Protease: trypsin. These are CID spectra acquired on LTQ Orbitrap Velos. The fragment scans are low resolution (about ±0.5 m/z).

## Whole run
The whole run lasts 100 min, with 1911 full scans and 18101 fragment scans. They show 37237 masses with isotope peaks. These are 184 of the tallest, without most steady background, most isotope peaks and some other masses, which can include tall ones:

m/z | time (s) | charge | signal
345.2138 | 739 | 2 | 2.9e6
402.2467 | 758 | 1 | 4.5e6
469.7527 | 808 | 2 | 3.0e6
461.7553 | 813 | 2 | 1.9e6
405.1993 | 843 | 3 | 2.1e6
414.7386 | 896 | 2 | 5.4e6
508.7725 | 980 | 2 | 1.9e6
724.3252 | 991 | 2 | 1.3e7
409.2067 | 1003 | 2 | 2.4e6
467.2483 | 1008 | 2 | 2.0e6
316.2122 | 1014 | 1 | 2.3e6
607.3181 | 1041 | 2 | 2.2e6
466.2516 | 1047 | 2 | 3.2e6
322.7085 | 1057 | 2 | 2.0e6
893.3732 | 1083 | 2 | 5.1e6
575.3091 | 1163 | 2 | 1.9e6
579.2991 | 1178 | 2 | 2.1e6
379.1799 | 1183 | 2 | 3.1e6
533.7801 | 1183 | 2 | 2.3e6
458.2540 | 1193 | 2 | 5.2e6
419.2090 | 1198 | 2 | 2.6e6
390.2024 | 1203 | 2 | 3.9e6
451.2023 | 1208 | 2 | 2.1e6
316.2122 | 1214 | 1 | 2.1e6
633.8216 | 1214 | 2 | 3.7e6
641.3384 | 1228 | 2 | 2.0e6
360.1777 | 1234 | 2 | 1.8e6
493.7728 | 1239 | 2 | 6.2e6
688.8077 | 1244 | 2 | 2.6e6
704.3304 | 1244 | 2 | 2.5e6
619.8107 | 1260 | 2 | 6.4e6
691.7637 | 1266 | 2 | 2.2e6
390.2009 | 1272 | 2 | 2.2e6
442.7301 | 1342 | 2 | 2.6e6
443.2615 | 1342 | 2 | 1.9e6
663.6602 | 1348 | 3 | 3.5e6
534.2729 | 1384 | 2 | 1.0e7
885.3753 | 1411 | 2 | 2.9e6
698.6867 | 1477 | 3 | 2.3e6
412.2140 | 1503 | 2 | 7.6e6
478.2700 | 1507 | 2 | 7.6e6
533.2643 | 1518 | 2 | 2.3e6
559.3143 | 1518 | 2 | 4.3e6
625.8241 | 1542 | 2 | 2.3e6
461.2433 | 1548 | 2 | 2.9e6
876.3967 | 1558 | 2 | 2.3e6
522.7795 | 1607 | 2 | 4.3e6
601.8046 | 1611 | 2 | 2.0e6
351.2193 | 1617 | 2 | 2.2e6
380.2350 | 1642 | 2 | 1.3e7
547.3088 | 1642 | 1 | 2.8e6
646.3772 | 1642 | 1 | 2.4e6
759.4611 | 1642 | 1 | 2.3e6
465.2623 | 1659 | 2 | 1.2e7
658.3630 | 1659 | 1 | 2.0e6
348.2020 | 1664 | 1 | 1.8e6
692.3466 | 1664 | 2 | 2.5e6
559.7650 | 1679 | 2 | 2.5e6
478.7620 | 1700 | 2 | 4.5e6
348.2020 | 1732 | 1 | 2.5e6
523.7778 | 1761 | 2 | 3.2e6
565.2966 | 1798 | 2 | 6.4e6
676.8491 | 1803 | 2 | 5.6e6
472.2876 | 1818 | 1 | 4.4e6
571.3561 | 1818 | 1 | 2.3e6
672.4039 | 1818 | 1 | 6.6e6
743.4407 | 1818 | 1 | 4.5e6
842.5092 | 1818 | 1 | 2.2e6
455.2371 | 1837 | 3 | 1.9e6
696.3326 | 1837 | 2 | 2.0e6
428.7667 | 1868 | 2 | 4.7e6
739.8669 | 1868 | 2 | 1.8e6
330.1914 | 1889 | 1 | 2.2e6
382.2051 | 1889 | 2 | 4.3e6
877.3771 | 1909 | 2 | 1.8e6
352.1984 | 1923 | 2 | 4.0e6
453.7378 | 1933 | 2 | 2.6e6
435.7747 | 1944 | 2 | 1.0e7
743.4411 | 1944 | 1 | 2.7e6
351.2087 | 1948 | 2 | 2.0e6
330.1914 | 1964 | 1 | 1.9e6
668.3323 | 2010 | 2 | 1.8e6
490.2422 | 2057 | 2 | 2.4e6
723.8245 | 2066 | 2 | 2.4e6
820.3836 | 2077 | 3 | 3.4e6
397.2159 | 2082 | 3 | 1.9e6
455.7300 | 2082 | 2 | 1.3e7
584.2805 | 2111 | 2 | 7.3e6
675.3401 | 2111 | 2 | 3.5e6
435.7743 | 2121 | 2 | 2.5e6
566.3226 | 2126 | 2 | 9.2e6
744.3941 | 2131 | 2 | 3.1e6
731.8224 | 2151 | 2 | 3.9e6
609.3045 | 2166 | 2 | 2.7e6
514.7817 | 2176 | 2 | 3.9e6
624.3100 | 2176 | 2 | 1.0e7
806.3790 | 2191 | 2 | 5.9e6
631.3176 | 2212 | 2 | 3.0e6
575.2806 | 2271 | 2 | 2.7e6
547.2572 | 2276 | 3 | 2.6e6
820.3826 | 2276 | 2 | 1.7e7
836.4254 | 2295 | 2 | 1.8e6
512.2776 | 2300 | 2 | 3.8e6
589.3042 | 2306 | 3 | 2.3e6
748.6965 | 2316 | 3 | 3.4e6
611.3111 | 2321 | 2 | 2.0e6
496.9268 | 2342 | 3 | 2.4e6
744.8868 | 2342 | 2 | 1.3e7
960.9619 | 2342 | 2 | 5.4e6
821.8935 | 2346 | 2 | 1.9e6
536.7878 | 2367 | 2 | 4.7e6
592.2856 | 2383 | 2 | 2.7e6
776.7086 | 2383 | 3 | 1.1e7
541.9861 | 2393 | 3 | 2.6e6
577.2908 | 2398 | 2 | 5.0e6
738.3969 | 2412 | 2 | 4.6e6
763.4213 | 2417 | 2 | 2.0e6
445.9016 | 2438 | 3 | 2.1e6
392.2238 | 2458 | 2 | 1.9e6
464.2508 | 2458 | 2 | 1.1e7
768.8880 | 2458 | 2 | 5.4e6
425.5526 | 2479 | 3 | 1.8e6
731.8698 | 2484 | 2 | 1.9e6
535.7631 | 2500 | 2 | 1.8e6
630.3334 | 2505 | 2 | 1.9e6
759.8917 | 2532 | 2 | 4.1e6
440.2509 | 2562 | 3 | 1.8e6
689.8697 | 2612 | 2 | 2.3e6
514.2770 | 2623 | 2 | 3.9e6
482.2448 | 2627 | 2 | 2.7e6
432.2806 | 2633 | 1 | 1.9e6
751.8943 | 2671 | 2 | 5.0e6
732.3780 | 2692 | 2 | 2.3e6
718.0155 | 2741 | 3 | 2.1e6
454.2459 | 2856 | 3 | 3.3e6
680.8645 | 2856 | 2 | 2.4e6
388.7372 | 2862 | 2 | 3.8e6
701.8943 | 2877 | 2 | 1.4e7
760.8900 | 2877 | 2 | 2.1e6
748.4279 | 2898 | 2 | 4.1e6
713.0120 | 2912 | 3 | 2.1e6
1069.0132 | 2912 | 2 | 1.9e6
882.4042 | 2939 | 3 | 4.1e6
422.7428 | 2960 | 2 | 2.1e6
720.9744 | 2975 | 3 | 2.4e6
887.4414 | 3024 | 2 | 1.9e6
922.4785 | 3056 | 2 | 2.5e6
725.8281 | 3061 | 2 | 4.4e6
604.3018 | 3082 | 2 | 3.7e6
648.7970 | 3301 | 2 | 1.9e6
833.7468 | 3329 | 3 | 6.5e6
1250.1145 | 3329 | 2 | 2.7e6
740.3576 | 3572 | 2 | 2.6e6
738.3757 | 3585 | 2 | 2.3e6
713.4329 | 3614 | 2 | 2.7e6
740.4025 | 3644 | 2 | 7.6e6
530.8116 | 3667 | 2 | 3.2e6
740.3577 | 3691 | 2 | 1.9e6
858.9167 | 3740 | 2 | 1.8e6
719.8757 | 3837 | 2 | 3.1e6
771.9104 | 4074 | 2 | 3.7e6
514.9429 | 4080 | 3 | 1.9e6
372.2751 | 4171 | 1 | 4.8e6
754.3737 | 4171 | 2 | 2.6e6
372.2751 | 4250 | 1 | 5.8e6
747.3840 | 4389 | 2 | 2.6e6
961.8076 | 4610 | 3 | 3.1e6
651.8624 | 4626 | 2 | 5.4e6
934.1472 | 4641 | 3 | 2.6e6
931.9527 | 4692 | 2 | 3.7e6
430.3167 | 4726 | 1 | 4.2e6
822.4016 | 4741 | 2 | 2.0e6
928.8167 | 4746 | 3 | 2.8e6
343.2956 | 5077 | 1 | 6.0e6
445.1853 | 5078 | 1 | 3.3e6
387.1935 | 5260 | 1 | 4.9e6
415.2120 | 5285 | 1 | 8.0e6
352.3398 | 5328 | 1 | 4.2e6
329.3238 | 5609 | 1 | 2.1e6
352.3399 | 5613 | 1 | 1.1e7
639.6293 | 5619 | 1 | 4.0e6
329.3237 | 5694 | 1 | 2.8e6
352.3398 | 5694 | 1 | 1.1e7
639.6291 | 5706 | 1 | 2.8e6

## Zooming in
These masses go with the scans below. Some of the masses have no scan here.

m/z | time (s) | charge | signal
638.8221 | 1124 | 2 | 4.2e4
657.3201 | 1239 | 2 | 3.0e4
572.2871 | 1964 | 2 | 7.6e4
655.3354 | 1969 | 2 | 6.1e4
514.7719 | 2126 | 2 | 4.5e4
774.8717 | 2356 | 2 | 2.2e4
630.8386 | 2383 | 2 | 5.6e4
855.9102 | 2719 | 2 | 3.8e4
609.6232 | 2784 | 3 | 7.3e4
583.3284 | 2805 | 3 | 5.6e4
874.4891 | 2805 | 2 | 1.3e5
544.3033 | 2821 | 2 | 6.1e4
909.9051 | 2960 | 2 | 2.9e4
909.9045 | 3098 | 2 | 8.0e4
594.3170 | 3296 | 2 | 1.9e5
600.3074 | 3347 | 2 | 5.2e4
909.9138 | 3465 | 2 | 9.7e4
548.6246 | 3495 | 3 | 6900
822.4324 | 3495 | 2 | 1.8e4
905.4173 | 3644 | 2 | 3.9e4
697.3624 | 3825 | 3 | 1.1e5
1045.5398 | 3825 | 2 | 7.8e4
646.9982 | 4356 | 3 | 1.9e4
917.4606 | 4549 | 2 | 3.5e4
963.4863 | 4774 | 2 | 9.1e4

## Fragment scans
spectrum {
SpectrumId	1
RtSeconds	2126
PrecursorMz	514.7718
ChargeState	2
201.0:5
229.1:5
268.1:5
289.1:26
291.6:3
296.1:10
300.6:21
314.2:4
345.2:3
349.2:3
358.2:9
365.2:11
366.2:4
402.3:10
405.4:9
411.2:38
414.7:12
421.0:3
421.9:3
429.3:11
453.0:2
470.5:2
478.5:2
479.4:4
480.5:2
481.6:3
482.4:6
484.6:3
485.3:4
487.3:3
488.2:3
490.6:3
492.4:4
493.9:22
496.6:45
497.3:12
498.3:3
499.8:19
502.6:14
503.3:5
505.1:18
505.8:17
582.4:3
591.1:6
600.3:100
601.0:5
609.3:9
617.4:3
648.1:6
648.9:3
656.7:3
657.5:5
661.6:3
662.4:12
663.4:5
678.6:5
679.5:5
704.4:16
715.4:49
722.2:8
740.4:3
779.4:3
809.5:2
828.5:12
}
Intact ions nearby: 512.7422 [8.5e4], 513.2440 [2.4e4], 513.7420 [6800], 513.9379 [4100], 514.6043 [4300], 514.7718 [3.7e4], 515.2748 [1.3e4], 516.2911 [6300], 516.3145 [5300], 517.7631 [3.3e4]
Peak identities:
mz,ion
289.1,y3
402.3,y4
503.3,y5
600.3,y6
300.6,y6^2+
715.4,y7
358.2,y7^2+
828.5,y8
414.7,y8^2+
201.0,b2
314.2,b3
429.3,b4
740.4,b7
485.3,y5-H2O
582.4,y6-H2O
296.1,b3-H2O
411.2,b4-H2O
609.3,b6-H2O
779.4,b8-H2O
505.8,prec-H2O^2+
Matches:
- EAIDPTLGGR - 99%

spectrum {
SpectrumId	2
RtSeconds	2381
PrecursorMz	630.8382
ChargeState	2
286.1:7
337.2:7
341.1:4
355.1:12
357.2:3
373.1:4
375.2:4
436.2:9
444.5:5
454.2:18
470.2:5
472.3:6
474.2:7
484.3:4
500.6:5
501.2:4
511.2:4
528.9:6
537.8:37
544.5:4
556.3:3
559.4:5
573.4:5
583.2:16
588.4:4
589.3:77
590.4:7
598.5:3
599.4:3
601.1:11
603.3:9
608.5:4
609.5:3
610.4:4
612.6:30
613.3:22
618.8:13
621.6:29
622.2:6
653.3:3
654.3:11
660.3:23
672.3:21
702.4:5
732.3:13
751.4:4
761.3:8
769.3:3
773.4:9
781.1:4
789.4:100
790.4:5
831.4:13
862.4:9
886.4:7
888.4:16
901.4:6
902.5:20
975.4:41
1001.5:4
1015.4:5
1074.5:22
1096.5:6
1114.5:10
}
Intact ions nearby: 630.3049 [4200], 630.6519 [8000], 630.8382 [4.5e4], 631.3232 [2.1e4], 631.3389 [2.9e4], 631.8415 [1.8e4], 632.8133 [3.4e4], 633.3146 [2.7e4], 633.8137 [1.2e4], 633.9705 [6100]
Peak identities:
mz,ion
375.2,y3
474.2,y4
603.3,y5
732.3,y6
789.4,y7
888.4,y8
975.4,y9
1074.5,y10
537.8,y10^2+
286.1,b3
373.1,b4
472.3,b5
886.4,b9
1015.4,b10
1114.5,b11
357.2,y3-H2O
355.1,b4-H2O
454.2,b5-H2O
511.2,b6-H2O
769.3,b8-H2O
1096.5,b11-H2O
621.6,prec-H2O^2+
790.4,y7 13C
Matches:
- SVVSVGEEVEVK - 99%

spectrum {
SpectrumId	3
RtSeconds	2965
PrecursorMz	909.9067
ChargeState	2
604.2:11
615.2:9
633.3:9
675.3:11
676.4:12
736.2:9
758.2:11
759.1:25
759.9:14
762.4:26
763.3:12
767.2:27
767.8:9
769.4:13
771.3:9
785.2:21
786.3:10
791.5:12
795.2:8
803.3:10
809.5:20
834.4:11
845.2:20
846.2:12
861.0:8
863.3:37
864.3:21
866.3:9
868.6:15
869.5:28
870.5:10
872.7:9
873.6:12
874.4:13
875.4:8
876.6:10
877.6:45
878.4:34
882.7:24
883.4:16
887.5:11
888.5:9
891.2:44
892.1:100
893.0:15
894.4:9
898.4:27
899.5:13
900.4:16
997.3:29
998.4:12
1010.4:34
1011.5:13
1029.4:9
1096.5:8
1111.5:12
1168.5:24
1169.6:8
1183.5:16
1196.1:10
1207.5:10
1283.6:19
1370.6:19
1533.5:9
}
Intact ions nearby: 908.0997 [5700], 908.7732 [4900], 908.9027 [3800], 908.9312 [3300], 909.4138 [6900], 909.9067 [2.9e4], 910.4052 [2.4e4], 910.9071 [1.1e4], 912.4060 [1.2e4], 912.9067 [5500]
Peak identities:
mz,ion
604.2,y5
675.3,y6
762.4,y7
863.3,y8
1010.4,y9
1111.5,y10
1168.5,y11
1283.6,y12
1370.6,y13
1533.5,y14
633.3,b6-H2O or y12-H2O^2+
763.3,y7 13C
864.3,y8 13C
1011.5,y9 13C
1169.6,y11 13C
Matches:
- EGVYSN[Deamidated]GTFTSADNDLK - 98%

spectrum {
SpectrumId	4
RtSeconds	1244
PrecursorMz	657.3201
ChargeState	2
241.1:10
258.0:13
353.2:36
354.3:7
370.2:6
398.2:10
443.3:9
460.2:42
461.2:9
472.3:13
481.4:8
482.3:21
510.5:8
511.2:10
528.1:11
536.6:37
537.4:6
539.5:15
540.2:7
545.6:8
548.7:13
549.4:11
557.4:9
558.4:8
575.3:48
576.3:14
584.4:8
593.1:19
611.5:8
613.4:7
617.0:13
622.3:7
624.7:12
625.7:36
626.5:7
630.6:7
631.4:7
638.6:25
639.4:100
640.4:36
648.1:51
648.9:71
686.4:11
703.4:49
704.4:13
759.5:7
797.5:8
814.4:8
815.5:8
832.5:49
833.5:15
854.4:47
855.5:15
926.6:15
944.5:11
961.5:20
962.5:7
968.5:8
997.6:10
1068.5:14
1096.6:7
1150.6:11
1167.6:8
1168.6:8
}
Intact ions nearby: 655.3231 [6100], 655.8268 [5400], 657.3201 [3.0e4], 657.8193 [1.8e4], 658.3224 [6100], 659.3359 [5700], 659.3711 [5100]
Peak identities:
mz,ion
460.2,y4
575.3,y5
703.4,y6
832.5,y7
961.5,y8
481.4,y8^2+
545.6,y9^2+
353.2,b3
482.3,b4
370.2,b6^2+
854.4,b7
968.5,b8
1096.6,b9
1167.6,b10
584.4,b10^2+
443.3,y4-NH3
686.4,y6-NH3
814.4,y7-H2O
1068.5,a9
648.1,prec-H2O^2+
354.3,b3 13C
461.2,y4 13C
576.3,y5 13C
704.4,y6 13C
833.5,y7 13C
855.5,b7 13C
962.5,y8 13C
Matches:
- [Gln->pyro-Glu]-QLQEEKDNQAK - 99%

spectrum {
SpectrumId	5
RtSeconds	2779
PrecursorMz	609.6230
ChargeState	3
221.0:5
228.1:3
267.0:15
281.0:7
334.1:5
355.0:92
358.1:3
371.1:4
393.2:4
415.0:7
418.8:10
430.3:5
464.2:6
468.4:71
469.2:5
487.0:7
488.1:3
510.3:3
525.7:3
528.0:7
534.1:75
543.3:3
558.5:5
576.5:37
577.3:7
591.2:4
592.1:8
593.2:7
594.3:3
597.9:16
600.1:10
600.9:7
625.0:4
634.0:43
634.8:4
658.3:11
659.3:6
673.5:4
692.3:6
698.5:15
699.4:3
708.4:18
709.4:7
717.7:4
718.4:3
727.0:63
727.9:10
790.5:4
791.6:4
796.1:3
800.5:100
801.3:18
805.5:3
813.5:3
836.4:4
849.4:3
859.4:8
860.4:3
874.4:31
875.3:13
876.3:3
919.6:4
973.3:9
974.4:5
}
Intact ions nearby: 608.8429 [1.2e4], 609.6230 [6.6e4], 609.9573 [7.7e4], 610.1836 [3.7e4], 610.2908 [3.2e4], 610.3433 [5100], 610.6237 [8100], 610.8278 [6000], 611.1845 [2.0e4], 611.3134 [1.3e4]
Peak identities:
mz,ion
393.2,y3
464.2,y4
708.4,y6
355.0,y6^2+
836.4,y7
418.8,y7^2+
468.4,y8^2+
525.7,y9^2+
576.5,y10^2+
634.0,y11^2+
698.5,y12^2+
727.0,y13^2+
800.5,y14^2+
534.1,y14^3+
228.1,b2
543.3,b5-H2O
658.3,b6-H2O
874.4,b8-H2O
973.3,b9-H2O
709.4,y6 13C
875.3,b8-H2O 13C
974.4,b9-H2O 13C
Matches:
- QVFGEDTDVKDEAAFR - 99%

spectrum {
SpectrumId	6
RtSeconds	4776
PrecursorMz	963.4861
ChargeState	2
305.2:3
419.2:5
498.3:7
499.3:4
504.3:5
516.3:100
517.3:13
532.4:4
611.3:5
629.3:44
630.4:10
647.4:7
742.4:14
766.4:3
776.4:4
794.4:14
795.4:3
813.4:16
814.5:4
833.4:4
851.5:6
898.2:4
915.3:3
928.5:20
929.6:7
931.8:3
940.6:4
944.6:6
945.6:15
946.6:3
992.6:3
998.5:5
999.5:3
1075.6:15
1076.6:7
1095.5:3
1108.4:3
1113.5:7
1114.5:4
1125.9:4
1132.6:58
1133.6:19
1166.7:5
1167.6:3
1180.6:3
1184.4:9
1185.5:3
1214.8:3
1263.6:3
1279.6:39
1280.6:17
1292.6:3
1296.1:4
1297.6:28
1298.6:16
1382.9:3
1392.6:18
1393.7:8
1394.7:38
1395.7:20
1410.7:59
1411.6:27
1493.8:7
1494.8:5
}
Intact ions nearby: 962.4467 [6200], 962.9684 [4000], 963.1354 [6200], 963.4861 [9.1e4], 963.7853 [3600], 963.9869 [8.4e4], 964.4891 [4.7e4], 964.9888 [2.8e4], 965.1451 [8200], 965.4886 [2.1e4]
Peak identities:
mz,ion
305.2,y3
419.2,y4
516.3,y5
629.3,y6
742.4,y7
813.4,y8
928.5,y9
1075.6,y10
1132.6,y11
1279.6,y12
1394.7,y13
1493.8,y14
532.4,b5
647.4,b6
794.4,b7
851.5,b8
998.5,b9
1113.5,b10
1184.4,b11
1297.6,b12
1410.7,b13
498.3,y5-H2O
611.3,y6-H2O
776.4,b7-H2O
833.4,b8-H2O
1095.5,b10-H2O
1392.6,b13-H2O
504.3,a5
766.4,a7
517.3,y5 13C
630.4,y6 13C
814.5,y8 13C
929.6,y9 13C
999.5,b9 13C
1076.6,y10 13C
1133.6,y11 13C
1185.5,b11 13C
1280.6,y12 13C
1298.6,b12 13C
1393.7,b13-H2O 13C
1395.7,y13 13C
1411.6,b13 13C
1494.8,y14 13C
Matches:
- LGDFVDFGFDALLPNTGK - 99%

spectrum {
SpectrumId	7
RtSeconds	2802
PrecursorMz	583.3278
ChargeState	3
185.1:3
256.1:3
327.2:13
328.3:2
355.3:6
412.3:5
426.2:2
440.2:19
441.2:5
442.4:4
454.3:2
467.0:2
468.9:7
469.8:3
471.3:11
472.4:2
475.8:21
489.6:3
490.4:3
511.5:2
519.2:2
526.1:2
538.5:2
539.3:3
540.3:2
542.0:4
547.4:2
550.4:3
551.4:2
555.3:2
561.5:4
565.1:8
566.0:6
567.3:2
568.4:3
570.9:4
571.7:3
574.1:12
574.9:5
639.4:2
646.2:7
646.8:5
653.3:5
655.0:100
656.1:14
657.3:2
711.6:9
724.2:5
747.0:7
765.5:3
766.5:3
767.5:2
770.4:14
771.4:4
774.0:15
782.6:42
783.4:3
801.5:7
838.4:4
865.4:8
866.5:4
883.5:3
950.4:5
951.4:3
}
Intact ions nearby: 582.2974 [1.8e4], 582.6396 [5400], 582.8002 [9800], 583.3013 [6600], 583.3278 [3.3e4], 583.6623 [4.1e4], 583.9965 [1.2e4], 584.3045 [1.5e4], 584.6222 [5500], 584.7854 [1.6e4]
Peak identities:
mz,ion
471.3,y4
770.4,y7
883.5,y8
655.0,y12^2+
711.6,y13^2+
747.0,y14^2+
782.6,y15^2+
185.1,b2
256.1,b3
327.2,b4
440.2,b5
865.4,b9
567.3,y5-H2O
441.2,b5 13C
472.4,y4 13C
771.4,y7 13C
866.5,b9 13C
Matches:
- AIAAIPQAEINANPNIK - 99%

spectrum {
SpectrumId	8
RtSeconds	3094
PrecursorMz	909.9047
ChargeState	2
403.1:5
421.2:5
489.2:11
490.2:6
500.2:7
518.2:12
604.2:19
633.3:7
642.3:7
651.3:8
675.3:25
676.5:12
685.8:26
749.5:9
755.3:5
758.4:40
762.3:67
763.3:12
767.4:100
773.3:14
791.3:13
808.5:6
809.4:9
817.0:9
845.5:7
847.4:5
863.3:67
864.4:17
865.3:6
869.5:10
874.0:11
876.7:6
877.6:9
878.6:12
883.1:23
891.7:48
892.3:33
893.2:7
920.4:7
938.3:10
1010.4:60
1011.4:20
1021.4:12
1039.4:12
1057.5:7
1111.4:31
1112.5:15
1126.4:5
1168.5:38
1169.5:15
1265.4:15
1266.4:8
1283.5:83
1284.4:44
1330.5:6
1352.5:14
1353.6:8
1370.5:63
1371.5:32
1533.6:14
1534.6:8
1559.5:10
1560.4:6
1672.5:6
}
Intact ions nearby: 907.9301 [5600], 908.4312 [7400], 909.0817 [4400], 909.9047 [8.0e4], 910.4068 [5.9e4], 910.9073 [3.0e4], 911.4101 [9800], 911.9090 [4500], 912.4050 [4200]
Same precursor as scan 3, but 2 min later. Shared peaks include scan 3's y7, y8, y9, y10, y11, y12, y13 and y14.
Peak identities:
mz,ion
489.2,y4
604.2,y5
675.3,y6
762.3,y7
863.3,y8
1010.4,y9
1111.4,y10
1168.5,y11
1283.5,y12
642.3,y12^2+
1370.5,y13
685.8,y13^2+
1533.6,y14
767.4,y14^2+
817.0,y15^2+
651.3,b6
1057.5,b10
1330.5,b13
1559.5,b15
1672.5,b16
1265.4,y12-H2O
1352.5,y13-H2O
758.4,y14-H2O^2+
518.2,b5-H2O
791.3,b8-H2O
938.3,b9-H2O
1039.4,b10-H2O
1126.4,b11-H2O
421.2,a4
763.3,y7 13C
864.4,y8 13C
1011.4,y9 13C
1112.5,y10 13C
1169.5,y11 13C
1266.4,y12-H2O 13C
1284.4,y12 13C
1353.6,y13-H2O 13C
1371.5,y13 13C
1534.6,y14 13C
1560.4,b15 13C
Matches:
- EGVYSN[Deamidated]GTFTSADNDLK - 99%

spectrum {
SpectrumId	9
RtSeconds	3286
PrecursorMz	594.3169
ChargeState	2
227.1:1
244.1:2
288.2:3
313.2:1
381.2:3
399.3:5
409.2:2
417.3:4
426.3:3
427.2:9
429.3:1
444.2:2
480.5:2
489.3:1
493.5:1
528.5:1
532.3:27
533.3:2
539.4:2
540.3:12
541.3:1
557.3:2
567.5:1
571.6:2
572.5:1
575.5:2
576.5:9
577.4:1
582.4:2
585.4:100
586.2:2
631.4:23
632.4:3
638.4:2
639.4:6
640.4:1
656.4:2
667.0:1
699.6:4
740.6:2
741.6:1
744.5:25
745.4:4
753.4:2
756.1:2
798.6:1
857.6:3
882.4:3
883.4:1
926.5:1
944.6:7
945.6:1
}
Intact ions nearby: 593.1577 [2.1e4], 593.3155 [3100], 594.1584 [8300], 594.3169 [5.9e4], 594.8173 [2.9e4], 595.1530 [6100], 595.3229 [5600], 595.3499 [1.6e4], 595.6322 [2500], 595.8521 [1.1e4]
Peak identities:
mz,ion
288.2,y2
417.3,y3
532.3,y4
631.4,y5
744.5,y6
857.6,y7
944.6,y8
399.3,y3-H2O
426.3,b4-H2O
427.2,b4-NH3
540.3,b5-NH3
639.4,b6-NH3
753.4,b7-H2O
882.4,b8-H2O
585.4,prec-H2O^2+
533.3,y4 13C
541.3,b5-NH3 13C
632.4,y5 13C
640.4,b6-NH3 13C
745.4,y6 13C
945.6,y8 13C
Matches:
- QDSILVDELR - 99%

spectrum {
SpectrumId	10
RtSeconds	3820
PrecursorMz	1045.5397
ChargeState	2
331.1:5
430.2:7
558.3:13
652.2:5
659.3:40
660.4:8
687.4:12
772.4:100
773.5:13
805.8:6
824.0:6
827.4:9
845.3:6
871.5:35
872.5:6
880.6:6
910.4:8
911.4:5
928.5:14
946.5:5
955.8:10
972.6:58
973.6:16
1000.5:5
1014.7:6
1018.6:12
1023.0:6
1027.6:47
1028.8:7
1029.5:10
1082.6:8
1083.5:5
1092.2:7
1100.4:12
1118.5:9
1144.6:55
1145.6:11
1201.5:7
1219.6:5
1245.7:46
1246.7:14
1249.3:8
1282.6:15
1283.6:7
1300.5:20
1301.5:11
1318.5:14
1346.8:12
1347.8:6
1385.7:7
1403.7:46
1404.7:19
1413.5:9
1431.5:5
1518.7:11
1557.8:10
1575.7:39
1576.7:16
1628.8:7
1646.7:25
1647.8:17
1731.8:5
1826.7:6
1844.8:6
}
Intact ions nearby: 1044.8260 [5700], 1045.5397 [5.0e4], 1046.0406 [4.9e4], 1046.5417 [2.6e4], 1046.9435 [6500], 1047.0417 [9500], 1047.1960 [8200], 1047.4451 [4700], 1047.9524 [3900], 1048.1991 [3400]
Peak identities:
mz,ion
430.2,y4
558.3,y5
659.3,y6
772.4,y7
871.5,y8
972.6,y9
1144.6,y11
1245.7,y12
1346.8,y13
1403.7,y14
1518.7,y15
1575.7,y16
1646.7,y17
824.0,y17^2+
880.6,y18^2+
331.1,b3
687.4,b7
845.3,b9
946.5,b10
1118.5,b12
1219.6,b13
1318.5,b14
1431.5,b15
1731.8,b18
1844.8,b19
1385.7,y14-H2O
1557.8,y16-H2O
1628.8,y17-H2O
827.4,b9-H2O
1029.5,b11-H2O
1100.4,b12-H2O
1201.5,b13-H2O
1300.5,b14-H2O
660.4,y6 13C
773.5,y7 13C
872.5,y8 13C
973.6,y9 13C
1145.6,y11 13C
1246.7,y12 13C
1347.8,y13 13C
1404.7,y14 13C
1576.7,y16 13C
1647.8,y17 13C
Matches:
- TNDIAGDGTTTATVLTQAIAR - 99%

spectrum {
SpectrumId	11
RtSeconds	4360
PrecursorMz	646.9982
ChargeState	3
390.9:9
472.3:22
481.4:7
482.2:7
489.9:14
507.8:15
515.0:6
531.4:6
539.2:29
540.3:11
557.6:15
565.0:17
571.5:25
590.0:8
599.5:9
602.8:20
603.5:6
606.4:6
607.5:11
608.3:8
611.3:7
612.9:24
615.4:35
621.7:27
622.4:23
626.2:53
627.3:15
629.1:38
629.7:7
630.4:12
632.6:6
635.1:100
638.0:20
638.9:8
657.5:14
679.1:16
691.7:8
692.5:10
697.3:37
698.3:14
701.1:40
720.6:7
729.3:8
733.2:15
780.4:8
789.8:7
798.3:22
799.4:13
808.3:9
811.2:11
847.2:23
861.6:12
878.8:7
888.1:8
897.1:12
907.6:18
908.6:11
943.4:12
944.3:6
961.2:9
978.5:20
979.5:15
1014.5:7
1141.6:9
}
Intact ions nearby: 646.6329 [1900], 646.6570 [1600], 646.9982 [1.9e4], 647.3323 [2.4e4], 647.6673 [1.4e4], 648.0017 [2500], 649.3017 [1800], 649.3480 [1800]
Peak identities:
mz,ion
482.2,y4
539.2,y5
626.2,y6
697.3,y7
798.3,y8
808.3,b7
907.6,b8
978.5,b9
489.9,b9^2+
1141.6,b10
571.5,b10^2+
621.7,b11^2+
657.5,b12^2+
701.1,b13^2+
729.3,b14^2+
861.6,b16^2+
897.1,b17^2+
472.3,y9-H2O^2+
612.9,b11-H2O^2+
780.4,a7 or y8-H2O
540.3,y5 13C
627.3,y6 13C
698.3,y7 13C
799.4,y8 13C
908.6,b8 13C
979.5,b9 13C
Matches:
- DLDIHTIVAYTASGYTAK - 99%

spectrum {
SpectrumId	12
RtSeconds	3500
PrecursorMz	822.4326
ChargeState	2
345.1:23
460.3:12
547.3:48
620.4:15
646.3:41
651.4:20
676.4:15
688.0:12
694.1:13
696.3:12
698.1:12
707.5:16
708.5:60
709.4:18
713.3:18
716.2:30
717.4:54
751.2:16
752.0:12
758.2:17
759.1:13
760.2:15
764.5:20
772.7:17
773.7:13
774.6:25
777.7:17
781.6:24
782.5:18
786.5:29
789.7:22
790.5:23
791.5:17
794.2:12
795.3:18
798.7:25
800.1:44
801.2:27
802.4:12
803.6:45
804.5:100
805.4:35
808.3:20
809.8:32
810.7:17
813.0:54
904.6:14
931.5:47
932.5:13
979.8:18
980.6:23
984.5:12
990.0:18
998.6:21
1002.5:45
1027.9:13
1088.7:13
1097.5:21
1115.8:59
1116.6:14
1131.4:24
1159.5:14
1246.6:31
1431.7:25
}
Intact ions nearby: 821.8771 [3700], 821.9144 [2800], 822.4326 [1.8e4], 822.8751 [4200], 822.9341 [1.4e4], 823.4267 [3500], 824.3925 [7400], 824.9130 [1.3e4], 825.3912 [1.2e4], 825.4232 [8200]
Peak identities:
mz,ion
345.1,y3
460.3,y4
547.3,y5
646.3,y6
717.4,y7
931.5,y9
1002.5,y10
1246.6,y12
688.0,y13^2+
1431.7,y14
713.3,b7
998.6,b10
1097.5,b11
984.5,y10-H2O
696.3,b7-NH3
808.3,b8-H2O
813.0,prec-H2O^2+
932.5,y9 13C
Matches:
- VIGQDEAITAVSDAVR - 99%

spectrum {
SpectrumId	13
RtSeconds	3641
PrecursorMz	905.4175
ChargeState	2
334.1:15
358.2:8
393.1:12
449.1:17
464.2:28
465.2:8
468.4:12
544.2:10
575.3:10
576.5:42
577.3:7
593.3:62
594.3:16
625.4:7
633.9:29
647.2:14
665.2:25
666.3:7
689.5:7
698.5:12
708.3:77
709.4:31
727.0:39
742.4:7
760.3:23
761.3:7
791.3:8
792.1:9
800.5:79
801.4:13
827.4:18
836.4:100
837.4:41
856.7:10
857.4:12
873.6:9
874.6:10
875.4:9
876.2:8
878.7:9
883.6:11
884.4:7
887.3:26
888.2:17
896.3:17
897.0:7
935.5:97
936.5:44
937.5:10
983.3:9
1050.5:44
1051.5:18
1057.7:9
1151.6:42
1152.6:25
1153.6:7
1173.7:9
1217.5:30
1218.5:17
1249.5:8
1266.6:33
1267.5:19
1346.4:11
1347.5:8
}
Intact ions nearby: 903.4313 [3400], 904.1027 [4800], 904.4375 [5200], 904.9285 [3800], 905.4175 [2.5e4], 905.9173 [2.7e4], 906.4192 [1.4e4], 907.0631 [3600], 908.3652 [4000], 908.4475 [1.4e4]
Relative to scan 5, the neutral mass is about 17.03 Da lighter. Recurring here: scan 5's y6, y7, y8^2+, y10^2+, y11^2+, y12^2+, y13^2+ and y14^2+.
Peak identities:
mz,ion
393.1,y3
464.2,y4
593.3,y5
708.3,y6
836.4,y7
935.5,y8
468.4,y8^2+
1050.5,y9
1151.6,y10
576.5,y10^2+
1266.6,y11
633.9,y11^2+
698.5,y12^2+
727.0,y13^2+
800.5,y14^2+
358.2,b3
544.2,b5
760.3,b7
875.4,b8
1217.5,b11
1346.4,b12
575.3,y5-H2O
1249.5,y11-NH3
689.5,y12-H2O^2+
742.4,b7-H2O
857.4,b8-H2O
896.3,prec-H2O^2+
465.2,y4 13C
594.3,y5 13C
709.4,y6 13C
761.3,b7 13C
837.4,y7 13C
936.5,y8 13C
1051.5,y9 13C
1152.6,y10 13C
1218.5,b11 13C
1267.5,y11 13C
1347.5,b12 13C
Matches:
- [Gln->pyro-Glu]-QVFGEDTDVKDEAAFR - 99%

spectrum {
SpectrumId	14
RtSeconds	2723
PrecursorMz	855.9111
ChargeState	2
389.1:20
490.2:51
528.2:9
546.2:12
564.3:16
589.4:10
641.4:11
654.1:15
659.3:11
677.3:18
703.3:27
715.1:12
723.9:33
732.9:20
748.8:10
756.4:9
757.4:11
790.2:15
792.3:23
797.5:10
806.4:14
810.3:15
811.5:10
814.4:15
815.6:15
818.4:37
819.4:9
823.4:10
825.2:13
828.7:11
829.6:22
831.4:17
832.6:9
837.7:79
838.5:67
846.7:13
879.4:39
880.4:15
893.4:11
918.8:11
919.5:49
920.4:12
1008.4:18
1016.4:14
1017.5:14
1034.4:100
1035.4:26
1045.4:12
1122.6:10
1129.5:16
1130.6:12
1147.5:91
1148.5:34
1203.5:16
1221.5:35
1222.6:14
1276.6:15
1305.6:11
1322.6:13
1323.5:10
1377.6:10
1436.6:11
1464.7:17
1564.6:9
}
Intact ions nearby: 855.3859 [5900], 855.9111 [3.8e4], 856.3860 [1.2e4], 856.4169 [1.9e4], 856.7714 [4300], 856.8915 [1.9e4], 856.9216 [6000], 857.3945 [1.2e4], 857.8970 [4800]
Peak identities:
mz,ion
389.1,y3
490.2,y4
589.4,y5
703.3,y6
818.4,y7
919.5,y8
1034.4,y9
1147.5,y10
1276.6,y11
1377.6,y12
1464.7,y13
732.9,y13^2+
806.4,y14^2+
564.3,b5
677.3,b6
792.3,b7
893.4,b8
1008.4,b9
1122.6,b10
1221.5,b11
1322.6,b12
1436.6,b13
1564.6,b14
1016.4,y9-H2O
1129.5,y10-H2O
723.9,y13-H2O^2+
546.2,b5-H2O
659.3,b6-H2O
1203.5,b11-H2O
1305.6,b12-NH3
819.4,y7 13C
920.4,y8 13C
1035.4,y9 13C
1130.6,y10-H2O 13C
1148.5,y10 13C
1222.6,b11 13C
1323.5,b12 13C
Matches:
- VFSTELDTDNVTNQK - 99%

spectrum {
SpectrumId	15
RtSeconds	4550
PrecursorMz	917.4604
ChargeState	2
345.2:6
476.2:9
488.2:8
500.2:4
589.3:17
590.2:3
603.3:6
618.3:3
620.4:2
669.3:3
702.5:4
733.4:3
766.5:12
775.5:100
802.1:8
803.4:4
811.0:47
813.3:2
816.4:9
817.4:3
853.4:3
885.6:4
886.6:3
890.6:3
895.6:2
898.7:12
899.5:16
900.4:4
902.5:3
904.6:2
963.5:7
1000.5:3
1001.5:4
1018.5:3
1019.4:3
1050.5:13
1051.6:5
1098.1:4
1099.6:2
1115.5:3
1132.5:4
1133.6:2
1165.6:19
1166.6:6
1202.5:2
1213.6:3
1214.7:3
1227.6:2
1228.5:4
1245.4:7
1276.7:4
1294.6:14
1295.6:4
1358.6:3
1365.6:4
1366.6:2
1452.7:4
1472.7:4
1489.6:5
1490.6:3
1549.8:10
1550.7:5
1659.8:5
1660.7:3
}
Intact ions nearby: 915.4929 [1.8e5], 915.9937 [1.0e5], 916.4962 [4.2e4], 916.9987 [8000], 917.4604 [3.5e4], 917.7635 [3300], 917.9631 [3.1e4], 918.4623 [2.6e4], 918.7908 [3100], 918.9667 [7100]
Peak identities:
mz,ion
345.2,y3
476.2,y4
589.3,y5
702.5,y6
816.4,y7
963.5,y8
1050.5,y9
1165.6,y10
1294.6,y11
1365.6,y12
1452.7,y13
1549.8,y14
775.5,y14^2+
811.0,y15^2+
669.3,b7
1018.5,b10
1132.5,b11
1245.4,b12
1358.6,b13
1489.6,b14
1659.8,b16
766.5,y14-H2O^2+
853.4,b9-H2O
1000.5,b10-H2O
1115.5,b11-NH3
1227.6,b12-H2O
1228.5,b12-NH3
1472.7,b14-NH3
590.2,y5 13C
817.4,y7 13C
1051.6,y9 13C
1133.6,b11 13C
1166.6,y10 13C
1295.6,y11 13C
1366.6,y12 13C
1490.6,b14 13C
1550.7,y14 13C
1660.7,b16 13C
Matches:
- VNAPSAQ[Deamidated]DSFNILMGIR - 99%

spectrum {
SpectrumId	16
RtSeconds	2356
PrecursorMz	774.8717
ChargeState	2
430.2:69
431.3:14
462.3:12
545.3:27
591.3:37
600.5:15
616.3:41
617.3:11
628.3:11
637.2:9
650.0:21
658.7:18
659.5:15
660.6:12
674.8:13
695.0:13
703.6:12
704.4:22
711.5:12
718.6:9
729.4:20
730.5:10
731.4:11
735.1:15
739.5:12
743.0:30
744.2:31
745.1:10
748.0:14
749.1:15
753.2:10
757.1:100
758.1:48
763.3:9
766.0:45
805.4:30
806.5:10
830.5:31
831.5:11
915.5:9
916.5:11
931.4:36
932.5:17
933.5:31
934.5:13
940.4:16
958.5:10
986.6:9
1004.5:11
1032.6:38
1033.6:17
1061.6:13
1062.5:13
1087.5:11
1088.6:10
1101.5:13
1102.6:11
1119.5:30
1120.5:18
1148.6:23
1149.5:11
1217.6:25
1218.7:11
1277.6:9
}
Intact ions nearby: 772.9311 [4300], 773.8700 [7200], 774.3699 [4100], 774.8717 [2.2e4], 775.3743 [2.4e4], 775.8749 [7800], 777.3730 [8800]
Peak identities:
mz,ion
462.3,y4
591.3,y5
704.4,y6
805.4,y7
933.5,y8
1061.6,y9
1148.6,y10
1277.6,y11
739.5,y13^2+
616.3,b6
958.5,b9
1087.5,b10
915.5,y8-H2O
916.5,y8-NH3
940.4,b9-H2O
766.0,prec-H2O^2+
617.3,b6 13C
806.5,y7 13C
934.5,y8 13C
1149.5,y10 13C
Matches:
- AAEESQQTIEDSLK - 99%

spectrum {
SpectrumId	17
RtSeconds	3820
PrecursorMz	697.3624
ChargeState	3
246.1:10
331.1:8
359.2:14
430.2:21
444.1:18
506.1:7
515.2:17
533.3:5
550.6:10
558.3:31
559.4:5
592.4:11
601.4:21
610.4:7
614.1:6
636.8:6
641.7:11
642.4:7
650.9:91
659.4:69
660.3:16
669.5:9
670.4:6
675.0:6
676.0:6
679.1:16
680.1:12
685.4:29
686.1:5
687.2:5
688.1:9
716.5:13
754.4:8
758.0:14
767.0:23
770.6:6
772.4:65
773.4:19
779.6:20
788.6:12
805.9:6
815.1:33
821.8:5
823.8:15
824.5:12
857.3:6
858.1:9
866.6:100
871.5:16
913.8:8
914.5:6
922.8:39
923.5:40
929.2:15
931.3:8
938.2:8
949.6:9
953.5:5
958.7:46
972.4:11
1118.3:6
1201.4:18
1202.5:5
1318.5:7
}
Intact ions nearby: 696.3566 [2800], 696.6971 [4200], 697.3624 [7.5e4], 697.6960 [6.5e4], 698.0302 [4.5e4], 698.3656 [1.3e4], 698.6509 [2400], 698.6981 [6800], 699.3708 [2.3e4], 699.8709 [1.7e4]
The same neutral mass as scan 10, at another charge and at about the same time. Shared peaks include scan 10's b14, y4, y5, y6, y7, y8, y9 and y17^2+.
Peak identities:
mz,ion
246.1,y2
359.2,y3
430.2,y4
558.3,y5
659.4,y6
772.4,y7
871.5,y8
972.4,y9
788.6,y16^2+
823.8,y17^2+
938.2,y19^2+
331.1,b3
444.1,b4
515.2,b5
687.2,b7
1118.3,b12
610.4,b13^2+
1318.5,b14
716.5,b15^2+
767.0,b16^2+
866.6,b18^2+
922.8,b19^2+
958.7,b20^2+
754.4,y7-H2O
779.6,y16-H2O^2+
815.1,y17-H2O^2+
929.2,y19-H2O^2+
601.4,b13-H2O^2+
650.9,b14-H2O^2+
758.0,b16-H2O^2+
857.3,b18-H2O^2+
949.6,b20-H2O^2+
559.4,y5 13C
660.3,y6 13C
773.4,y7 13C
Matches:
- TNDIAGDGTTTATVLTQAIAR - 99%

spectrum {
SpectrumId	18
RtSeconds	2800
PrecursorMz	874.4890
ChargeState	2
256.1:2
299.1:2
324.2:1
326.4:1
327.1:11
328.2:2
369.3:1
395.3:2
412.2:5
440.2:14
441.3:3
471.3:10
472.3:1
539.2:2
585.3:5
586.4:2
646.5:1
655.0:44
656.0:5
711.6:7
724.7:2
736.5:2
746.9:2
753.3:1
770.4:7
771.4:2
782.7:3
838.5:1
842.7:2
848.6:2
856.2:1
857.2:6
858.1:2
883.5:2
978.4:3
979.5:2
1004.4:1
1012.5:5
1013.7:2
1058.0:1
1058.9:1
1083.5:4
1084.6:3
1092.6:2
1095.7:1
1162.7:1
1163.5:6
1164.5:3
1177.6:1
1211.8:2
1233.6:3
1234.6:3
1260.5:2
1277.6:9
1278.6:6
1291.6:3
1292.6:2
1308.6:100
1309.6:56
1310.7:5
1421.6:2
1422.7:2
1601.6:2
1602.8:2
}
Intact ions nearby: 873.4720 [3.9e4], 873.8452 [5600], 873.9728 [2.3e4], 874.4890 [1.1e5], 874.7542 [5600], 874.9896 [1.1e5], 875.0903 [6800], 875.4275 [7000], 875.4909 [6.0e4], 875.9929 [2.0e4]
Same neutral mass as scan 7, in a different charge state and at about the same time. Shared peaks include scan 7's b3, b4, b5, y4, y7, y8, y12^2+ and y13^2+.
Peak identities:
mz,ion
471.3,y4
585.3,y5
770.4,y7
883.5,y8
1012.5,y9
1083.5,y10
1308.6,y12
655.0,y12^2+
1421.6,y13
711.6,y13^2+
256.1,b3
327.1,b4
440.2,b5
736.5,b8
978.4,b10
1163.5,b12
1277.6,b13
1291.6,y12-NH3
1260.5,b13-NH3
299.1,a4
412.2,a5
441.3,b5 13C
472.3,y4 13C
586.4,y5 13C
771.4,y7 13C
979.5,b10 13C
1013.7,y9 13C
1084.6,y10 13C
1164.5,b12 13C
1278.6,b13 13C
1292.6,y12-NH3 13C
1309.6,y12 13C
1422.7,y13 13C
Matches:
- AIAAIPQAEINANPNIK - 99%

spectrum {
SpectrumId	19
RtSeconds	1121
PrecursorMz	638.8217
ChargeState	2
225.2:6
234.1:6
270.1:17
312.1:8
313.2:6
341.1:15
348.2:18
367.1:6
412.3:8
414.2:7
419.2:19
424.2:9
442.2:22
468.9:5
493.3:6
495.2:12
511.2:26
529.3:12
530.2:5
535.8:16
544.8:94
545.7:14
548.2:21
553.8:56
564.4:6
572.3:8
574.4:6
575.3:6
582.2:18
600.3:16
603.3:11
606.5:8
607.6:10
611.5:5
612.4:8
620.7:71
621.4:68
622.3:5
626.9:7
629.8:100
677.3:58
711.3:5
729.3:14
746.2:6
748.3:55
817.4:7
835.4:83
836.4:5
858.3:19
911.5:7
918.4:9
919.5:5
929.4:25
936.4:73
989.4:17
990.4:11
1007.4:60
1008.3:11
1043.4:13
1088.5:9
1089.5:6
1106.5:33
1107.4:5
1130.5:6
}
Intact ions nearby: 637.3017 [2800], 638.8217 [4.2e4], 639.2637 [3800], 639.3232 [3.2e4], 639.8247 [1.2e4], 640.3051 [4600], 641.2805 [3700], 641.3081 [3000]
Peak identities:
mz,ion
234.1,y2
348.2,y3
419.2,y4
548.2,y5
677.3,y6
748.3,y7
835.4,y8
936.4,y9
468.9,y9^2+
1007.4,y10
1106.5,y11
553.8,y11^2+
603.3,y12^2+
270.1,b3
341.1,b4
442.2,b5
529.3,b6
600.3,b7
729.3,b8
858.3,b9
929.4,b10
1043.4,b11
1130.5,b12
817.4,y8-H2O
918.4,y9-H2O
989.4,y10-H2O
495.2,y10-H2O^2+
1088.5,y11-H2O
424.2,b5-H2O
511.2,b6-H2O
711.3,b8-H2O
911.5,b10-H2O
414.2,a5
572.3,a7
629.8,prec-H2O^2+
836.4,y8 13C
1008.3,y10 13C
1107.4,y11 13C
Matches:
- AVVATSAEEANSK - 99%

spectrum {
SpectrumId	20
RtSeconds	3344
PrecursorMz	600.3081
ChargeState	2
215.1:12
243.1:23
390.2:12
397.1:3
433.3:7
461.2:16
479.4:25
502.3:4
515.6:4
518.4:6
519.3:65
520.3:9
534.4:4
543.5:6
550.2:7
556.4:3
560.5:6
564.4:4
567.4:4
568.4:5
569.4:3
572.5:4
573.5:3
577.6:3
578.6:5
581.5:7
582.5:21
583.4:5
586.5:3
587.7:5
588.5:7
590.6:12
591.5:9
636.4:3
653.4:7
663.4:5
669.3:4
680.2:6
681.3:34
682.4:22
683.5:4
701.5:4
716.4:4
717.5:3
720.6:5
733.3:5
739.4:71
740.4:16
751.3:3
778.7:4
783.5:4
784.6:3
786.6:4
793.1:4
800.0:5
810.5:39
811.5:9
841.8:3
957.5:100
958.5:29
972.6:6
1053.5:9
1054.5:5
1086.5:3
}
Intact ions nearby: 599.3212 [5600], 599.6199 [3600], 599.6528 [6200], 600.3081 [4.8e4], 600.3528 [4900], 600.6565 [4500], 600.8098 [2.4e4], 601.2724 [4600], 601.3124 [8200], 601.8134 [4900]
Peak identities:
mz,ion
519.3,y4
682.4,y5
739.4,y6
810.5,y7
957.5,y8
479.4,y8^2+
1086.5,y9
243.1,b2
390.2,b3
461.2,b4
518.4,b5
681.3,b6
1053.5,b9
502.3,y4-NH3
663.4,b6-H2O
215.1,a2
433.3,a4
653.4,a6
520.3,y4 13C
683.5,y5 13C
740.4,y6 13C
811.5,y7 13C
958.5,y8 13C
1054.5,b9 13C
Matches:
- IEFAGYPFQK - 99%

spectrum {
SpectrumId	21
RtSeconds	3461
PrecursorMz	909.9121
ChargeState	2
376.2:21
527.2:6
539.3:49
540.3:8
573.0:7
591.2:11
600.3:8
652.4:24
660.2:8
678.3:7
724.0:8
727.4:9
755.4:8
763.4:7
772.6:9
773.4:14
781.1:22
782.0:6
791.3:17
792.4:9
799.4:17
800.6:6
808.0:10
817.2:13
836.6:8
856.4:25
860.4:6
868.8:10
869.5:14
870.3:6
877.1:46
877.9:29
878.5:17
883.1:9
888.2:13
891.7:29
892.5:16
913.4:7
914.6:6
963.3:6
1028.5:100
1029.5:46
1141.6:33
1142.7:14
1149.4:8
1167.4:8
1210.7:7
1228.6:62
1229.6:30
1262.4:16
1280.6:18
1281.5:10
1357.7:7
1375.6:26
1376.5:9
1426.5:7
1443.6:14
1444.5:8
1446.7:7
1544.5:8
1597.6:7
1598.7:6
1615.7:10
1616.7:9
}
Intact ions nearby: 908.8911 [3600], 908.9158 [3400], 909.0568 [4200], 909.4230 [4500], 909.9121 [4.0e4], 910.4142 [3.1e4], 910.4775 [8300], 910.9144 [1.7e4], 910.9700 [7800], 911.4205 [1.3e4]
Peak identities:
mz,ion
376.2,y4
539.3,y5
652.4,y6
799.4,y7
856.4,y8
913.4,y9
1028.5,y10
1141.6,y11
1228.6,y12
1375.6,y13
1446.7,y14
724.0,y14^2+
817.2,y16^2+
591.2,b6
678.3,b7
791.3,b8
963.3,b10
1167.4,b12
1280.6,b13
1443.6,b14
1615.7,b16
1210.7,y12-H2O
1357.7,y13-H2O
808.0,y16-H2O^2+
660.2,b7-H2O
773.4,b8-H2O
888.2,b9-H2O
1149.4,b12-H2O
1426.5,b14-NH3
1597.6,b16-H2O
763.4,a8
540.3,y5 13C
792.4,b8 13C
1029.5,y10 13C
1142.7,y11 13C
1229.6,y12 13C
1281.5,b13 13C
1376.5,y13 13C
1444.5,b14 13C
1616.7,b16 13C
Matches:
- GEADAM[Oxidation]SLDGGFIYTAGK - 99%

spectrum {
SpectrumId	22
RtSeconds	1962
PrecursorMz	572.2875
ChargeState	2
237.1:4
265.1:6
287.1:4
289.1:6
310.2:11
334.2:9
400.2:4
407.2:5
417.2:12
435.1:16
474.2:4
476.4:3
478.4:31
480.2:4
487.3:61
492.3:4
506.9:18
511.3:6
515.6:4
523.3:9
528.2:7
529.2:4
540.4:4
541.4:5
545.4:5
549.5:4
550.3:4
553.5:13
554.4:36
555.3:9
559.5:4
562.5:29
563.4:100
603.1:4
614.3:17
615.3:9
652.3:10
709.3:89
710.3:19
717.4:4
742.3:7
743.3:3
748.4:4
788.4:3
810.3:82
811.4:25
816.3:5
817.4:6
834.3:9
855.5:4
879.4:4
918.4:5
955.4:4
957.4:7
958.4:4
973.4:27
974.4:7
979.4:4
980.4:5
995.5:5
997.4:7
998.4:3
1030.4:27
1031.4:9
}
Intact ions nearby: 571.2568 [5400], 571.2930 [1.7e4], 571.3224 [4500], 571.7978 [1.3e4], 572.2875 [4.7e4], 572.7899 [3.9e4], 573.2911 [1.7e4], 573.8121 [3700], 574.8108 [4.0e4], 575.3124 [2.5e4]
Peak identities:
mz,ion
310.2,y2
523.3,y4
652.3,y5
709.3,y6
810.3,y7
973.4,y8
487.3,y8^2+
1030.4,y9
334.2,b3
435.1,b4
492.3,b5
834.3,b8
997.4,b9
955.4,y8-H2O
478.4,y8-H2O^2+
506.9,y9-H2O^2+
417.2,b4-H2O
474.2,b5-H2O
816.3,b8-H2O
817.4,b8-NH3
979.4,b9-H2O
980.4,b9-NH3
407.2,a4
563.4,prec-H2O^2+
710.3,y6 13C
811.4,y7 13C
974.4,y8 13C
998.4,b9 13C
1031.4,y9 13C
Matches:
- LGYTGENVYK - 99%

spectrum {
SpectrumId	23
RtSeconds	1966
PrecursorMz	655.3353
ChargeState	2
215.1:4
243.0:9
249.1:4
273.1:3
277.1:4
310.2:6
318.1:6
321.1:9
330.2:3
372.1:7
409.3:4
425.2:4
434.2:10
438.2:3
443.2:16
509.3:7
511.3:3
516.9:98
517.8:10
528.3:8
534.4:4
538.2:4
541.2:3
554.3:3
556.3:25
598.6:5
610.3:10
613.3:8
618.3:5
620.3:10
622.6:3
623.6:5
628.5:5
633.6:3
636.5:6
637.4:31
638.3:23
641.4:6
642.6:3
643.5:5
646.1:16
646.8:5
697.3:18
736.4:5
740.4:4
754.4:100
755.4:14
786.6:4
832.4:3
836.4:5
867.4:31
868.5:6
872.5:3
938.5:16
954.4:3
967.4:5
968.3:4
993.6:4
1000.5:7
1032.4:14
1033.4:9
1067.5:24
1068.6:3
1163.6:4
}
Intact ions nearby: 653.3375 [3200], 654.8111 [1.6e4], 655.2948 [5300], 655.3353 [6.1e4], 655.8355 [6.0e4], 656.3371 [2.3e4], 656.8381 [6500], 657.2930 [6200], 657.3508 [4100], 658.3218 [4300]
Peak identities:
mz,ion
310.2,y2
438.2,y3
509.3,y4
610.3,y5
697.3,y6
754.4,y7
867.4,y8
434.2,y8^2+
938.5,y9
1067.5,y10
534.4,y10^2+
243.0,b2
372.1,b3
443.2,b4
556.3,b5
613.3,b6
872.5,b9
1000.5,b10
1163.6,b11
736.4,y7-H2O
425.2,b4-H2O
538.2,b5-H2O
215.1,a2
528.3,a5
646.1,prec-H2O^2+
755.4,y7 13C
868.5,y8 13C
1068.6,y10 13C
Matches:
- IEEALGSTAQYK - 99%

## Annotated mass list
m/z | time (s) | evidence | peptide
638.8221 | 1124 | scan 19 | AVVATSAEEANSK
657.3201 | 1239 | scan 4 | [Gln->pyro-Glu]-QLQEEKDNQAK
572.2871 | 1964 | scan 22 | LGYTGENVYK
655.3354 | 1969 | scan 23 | IEEALGSTAQYK
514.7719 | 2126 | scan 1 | EAIDPTLGGR
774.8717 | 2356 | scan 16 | AAEESQQTIEDSLK
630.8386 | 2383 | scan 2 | SVVSVGEEVEVK
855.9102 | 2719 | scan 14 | VFSTELDTDNVTNQK
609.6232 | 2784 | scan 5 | QVFGEDTDVKDEAAFR
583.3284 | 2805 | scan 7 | AIAAIPQAEINANPNIK
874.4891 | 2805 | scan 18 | AIAAIPQAEINANPNIK
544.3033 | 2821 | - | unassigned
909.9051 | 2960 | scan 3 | EGVYSN[Deamidated]GTFTSADNDLK
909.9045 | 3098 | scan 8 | EGVYSN[Deamidated]GTFTSADNDLK
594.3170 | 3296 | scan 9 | QDSILVDELR
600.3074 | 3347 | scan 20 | IEFAGYPFQK
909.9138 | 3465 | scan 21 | GEADAM[Oxidation]SLDGGFIYTAGK
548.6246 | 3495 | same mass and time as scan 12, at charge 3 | VIGQDEAITAVSDAVR
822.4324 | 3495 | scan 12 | VIGQDEAITAVSDAVR
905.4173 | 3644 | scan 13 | [Gln->pyro-Glu]-QVFGEDTDVKDEAAFR
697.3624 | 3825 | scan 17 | TNDIAGDGTTTATVLTQAIAR
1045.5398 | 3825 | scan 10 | TNDIAGDGTTTATVLTQAIAR
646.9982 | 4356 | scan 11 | DLDIHTIVAYTASGYTAK
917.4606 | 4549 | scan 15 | VNAPSAQ[Deamidated]DSFNILMGIR
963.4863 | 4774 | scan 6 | LGDFVDFGFDALLPNTGK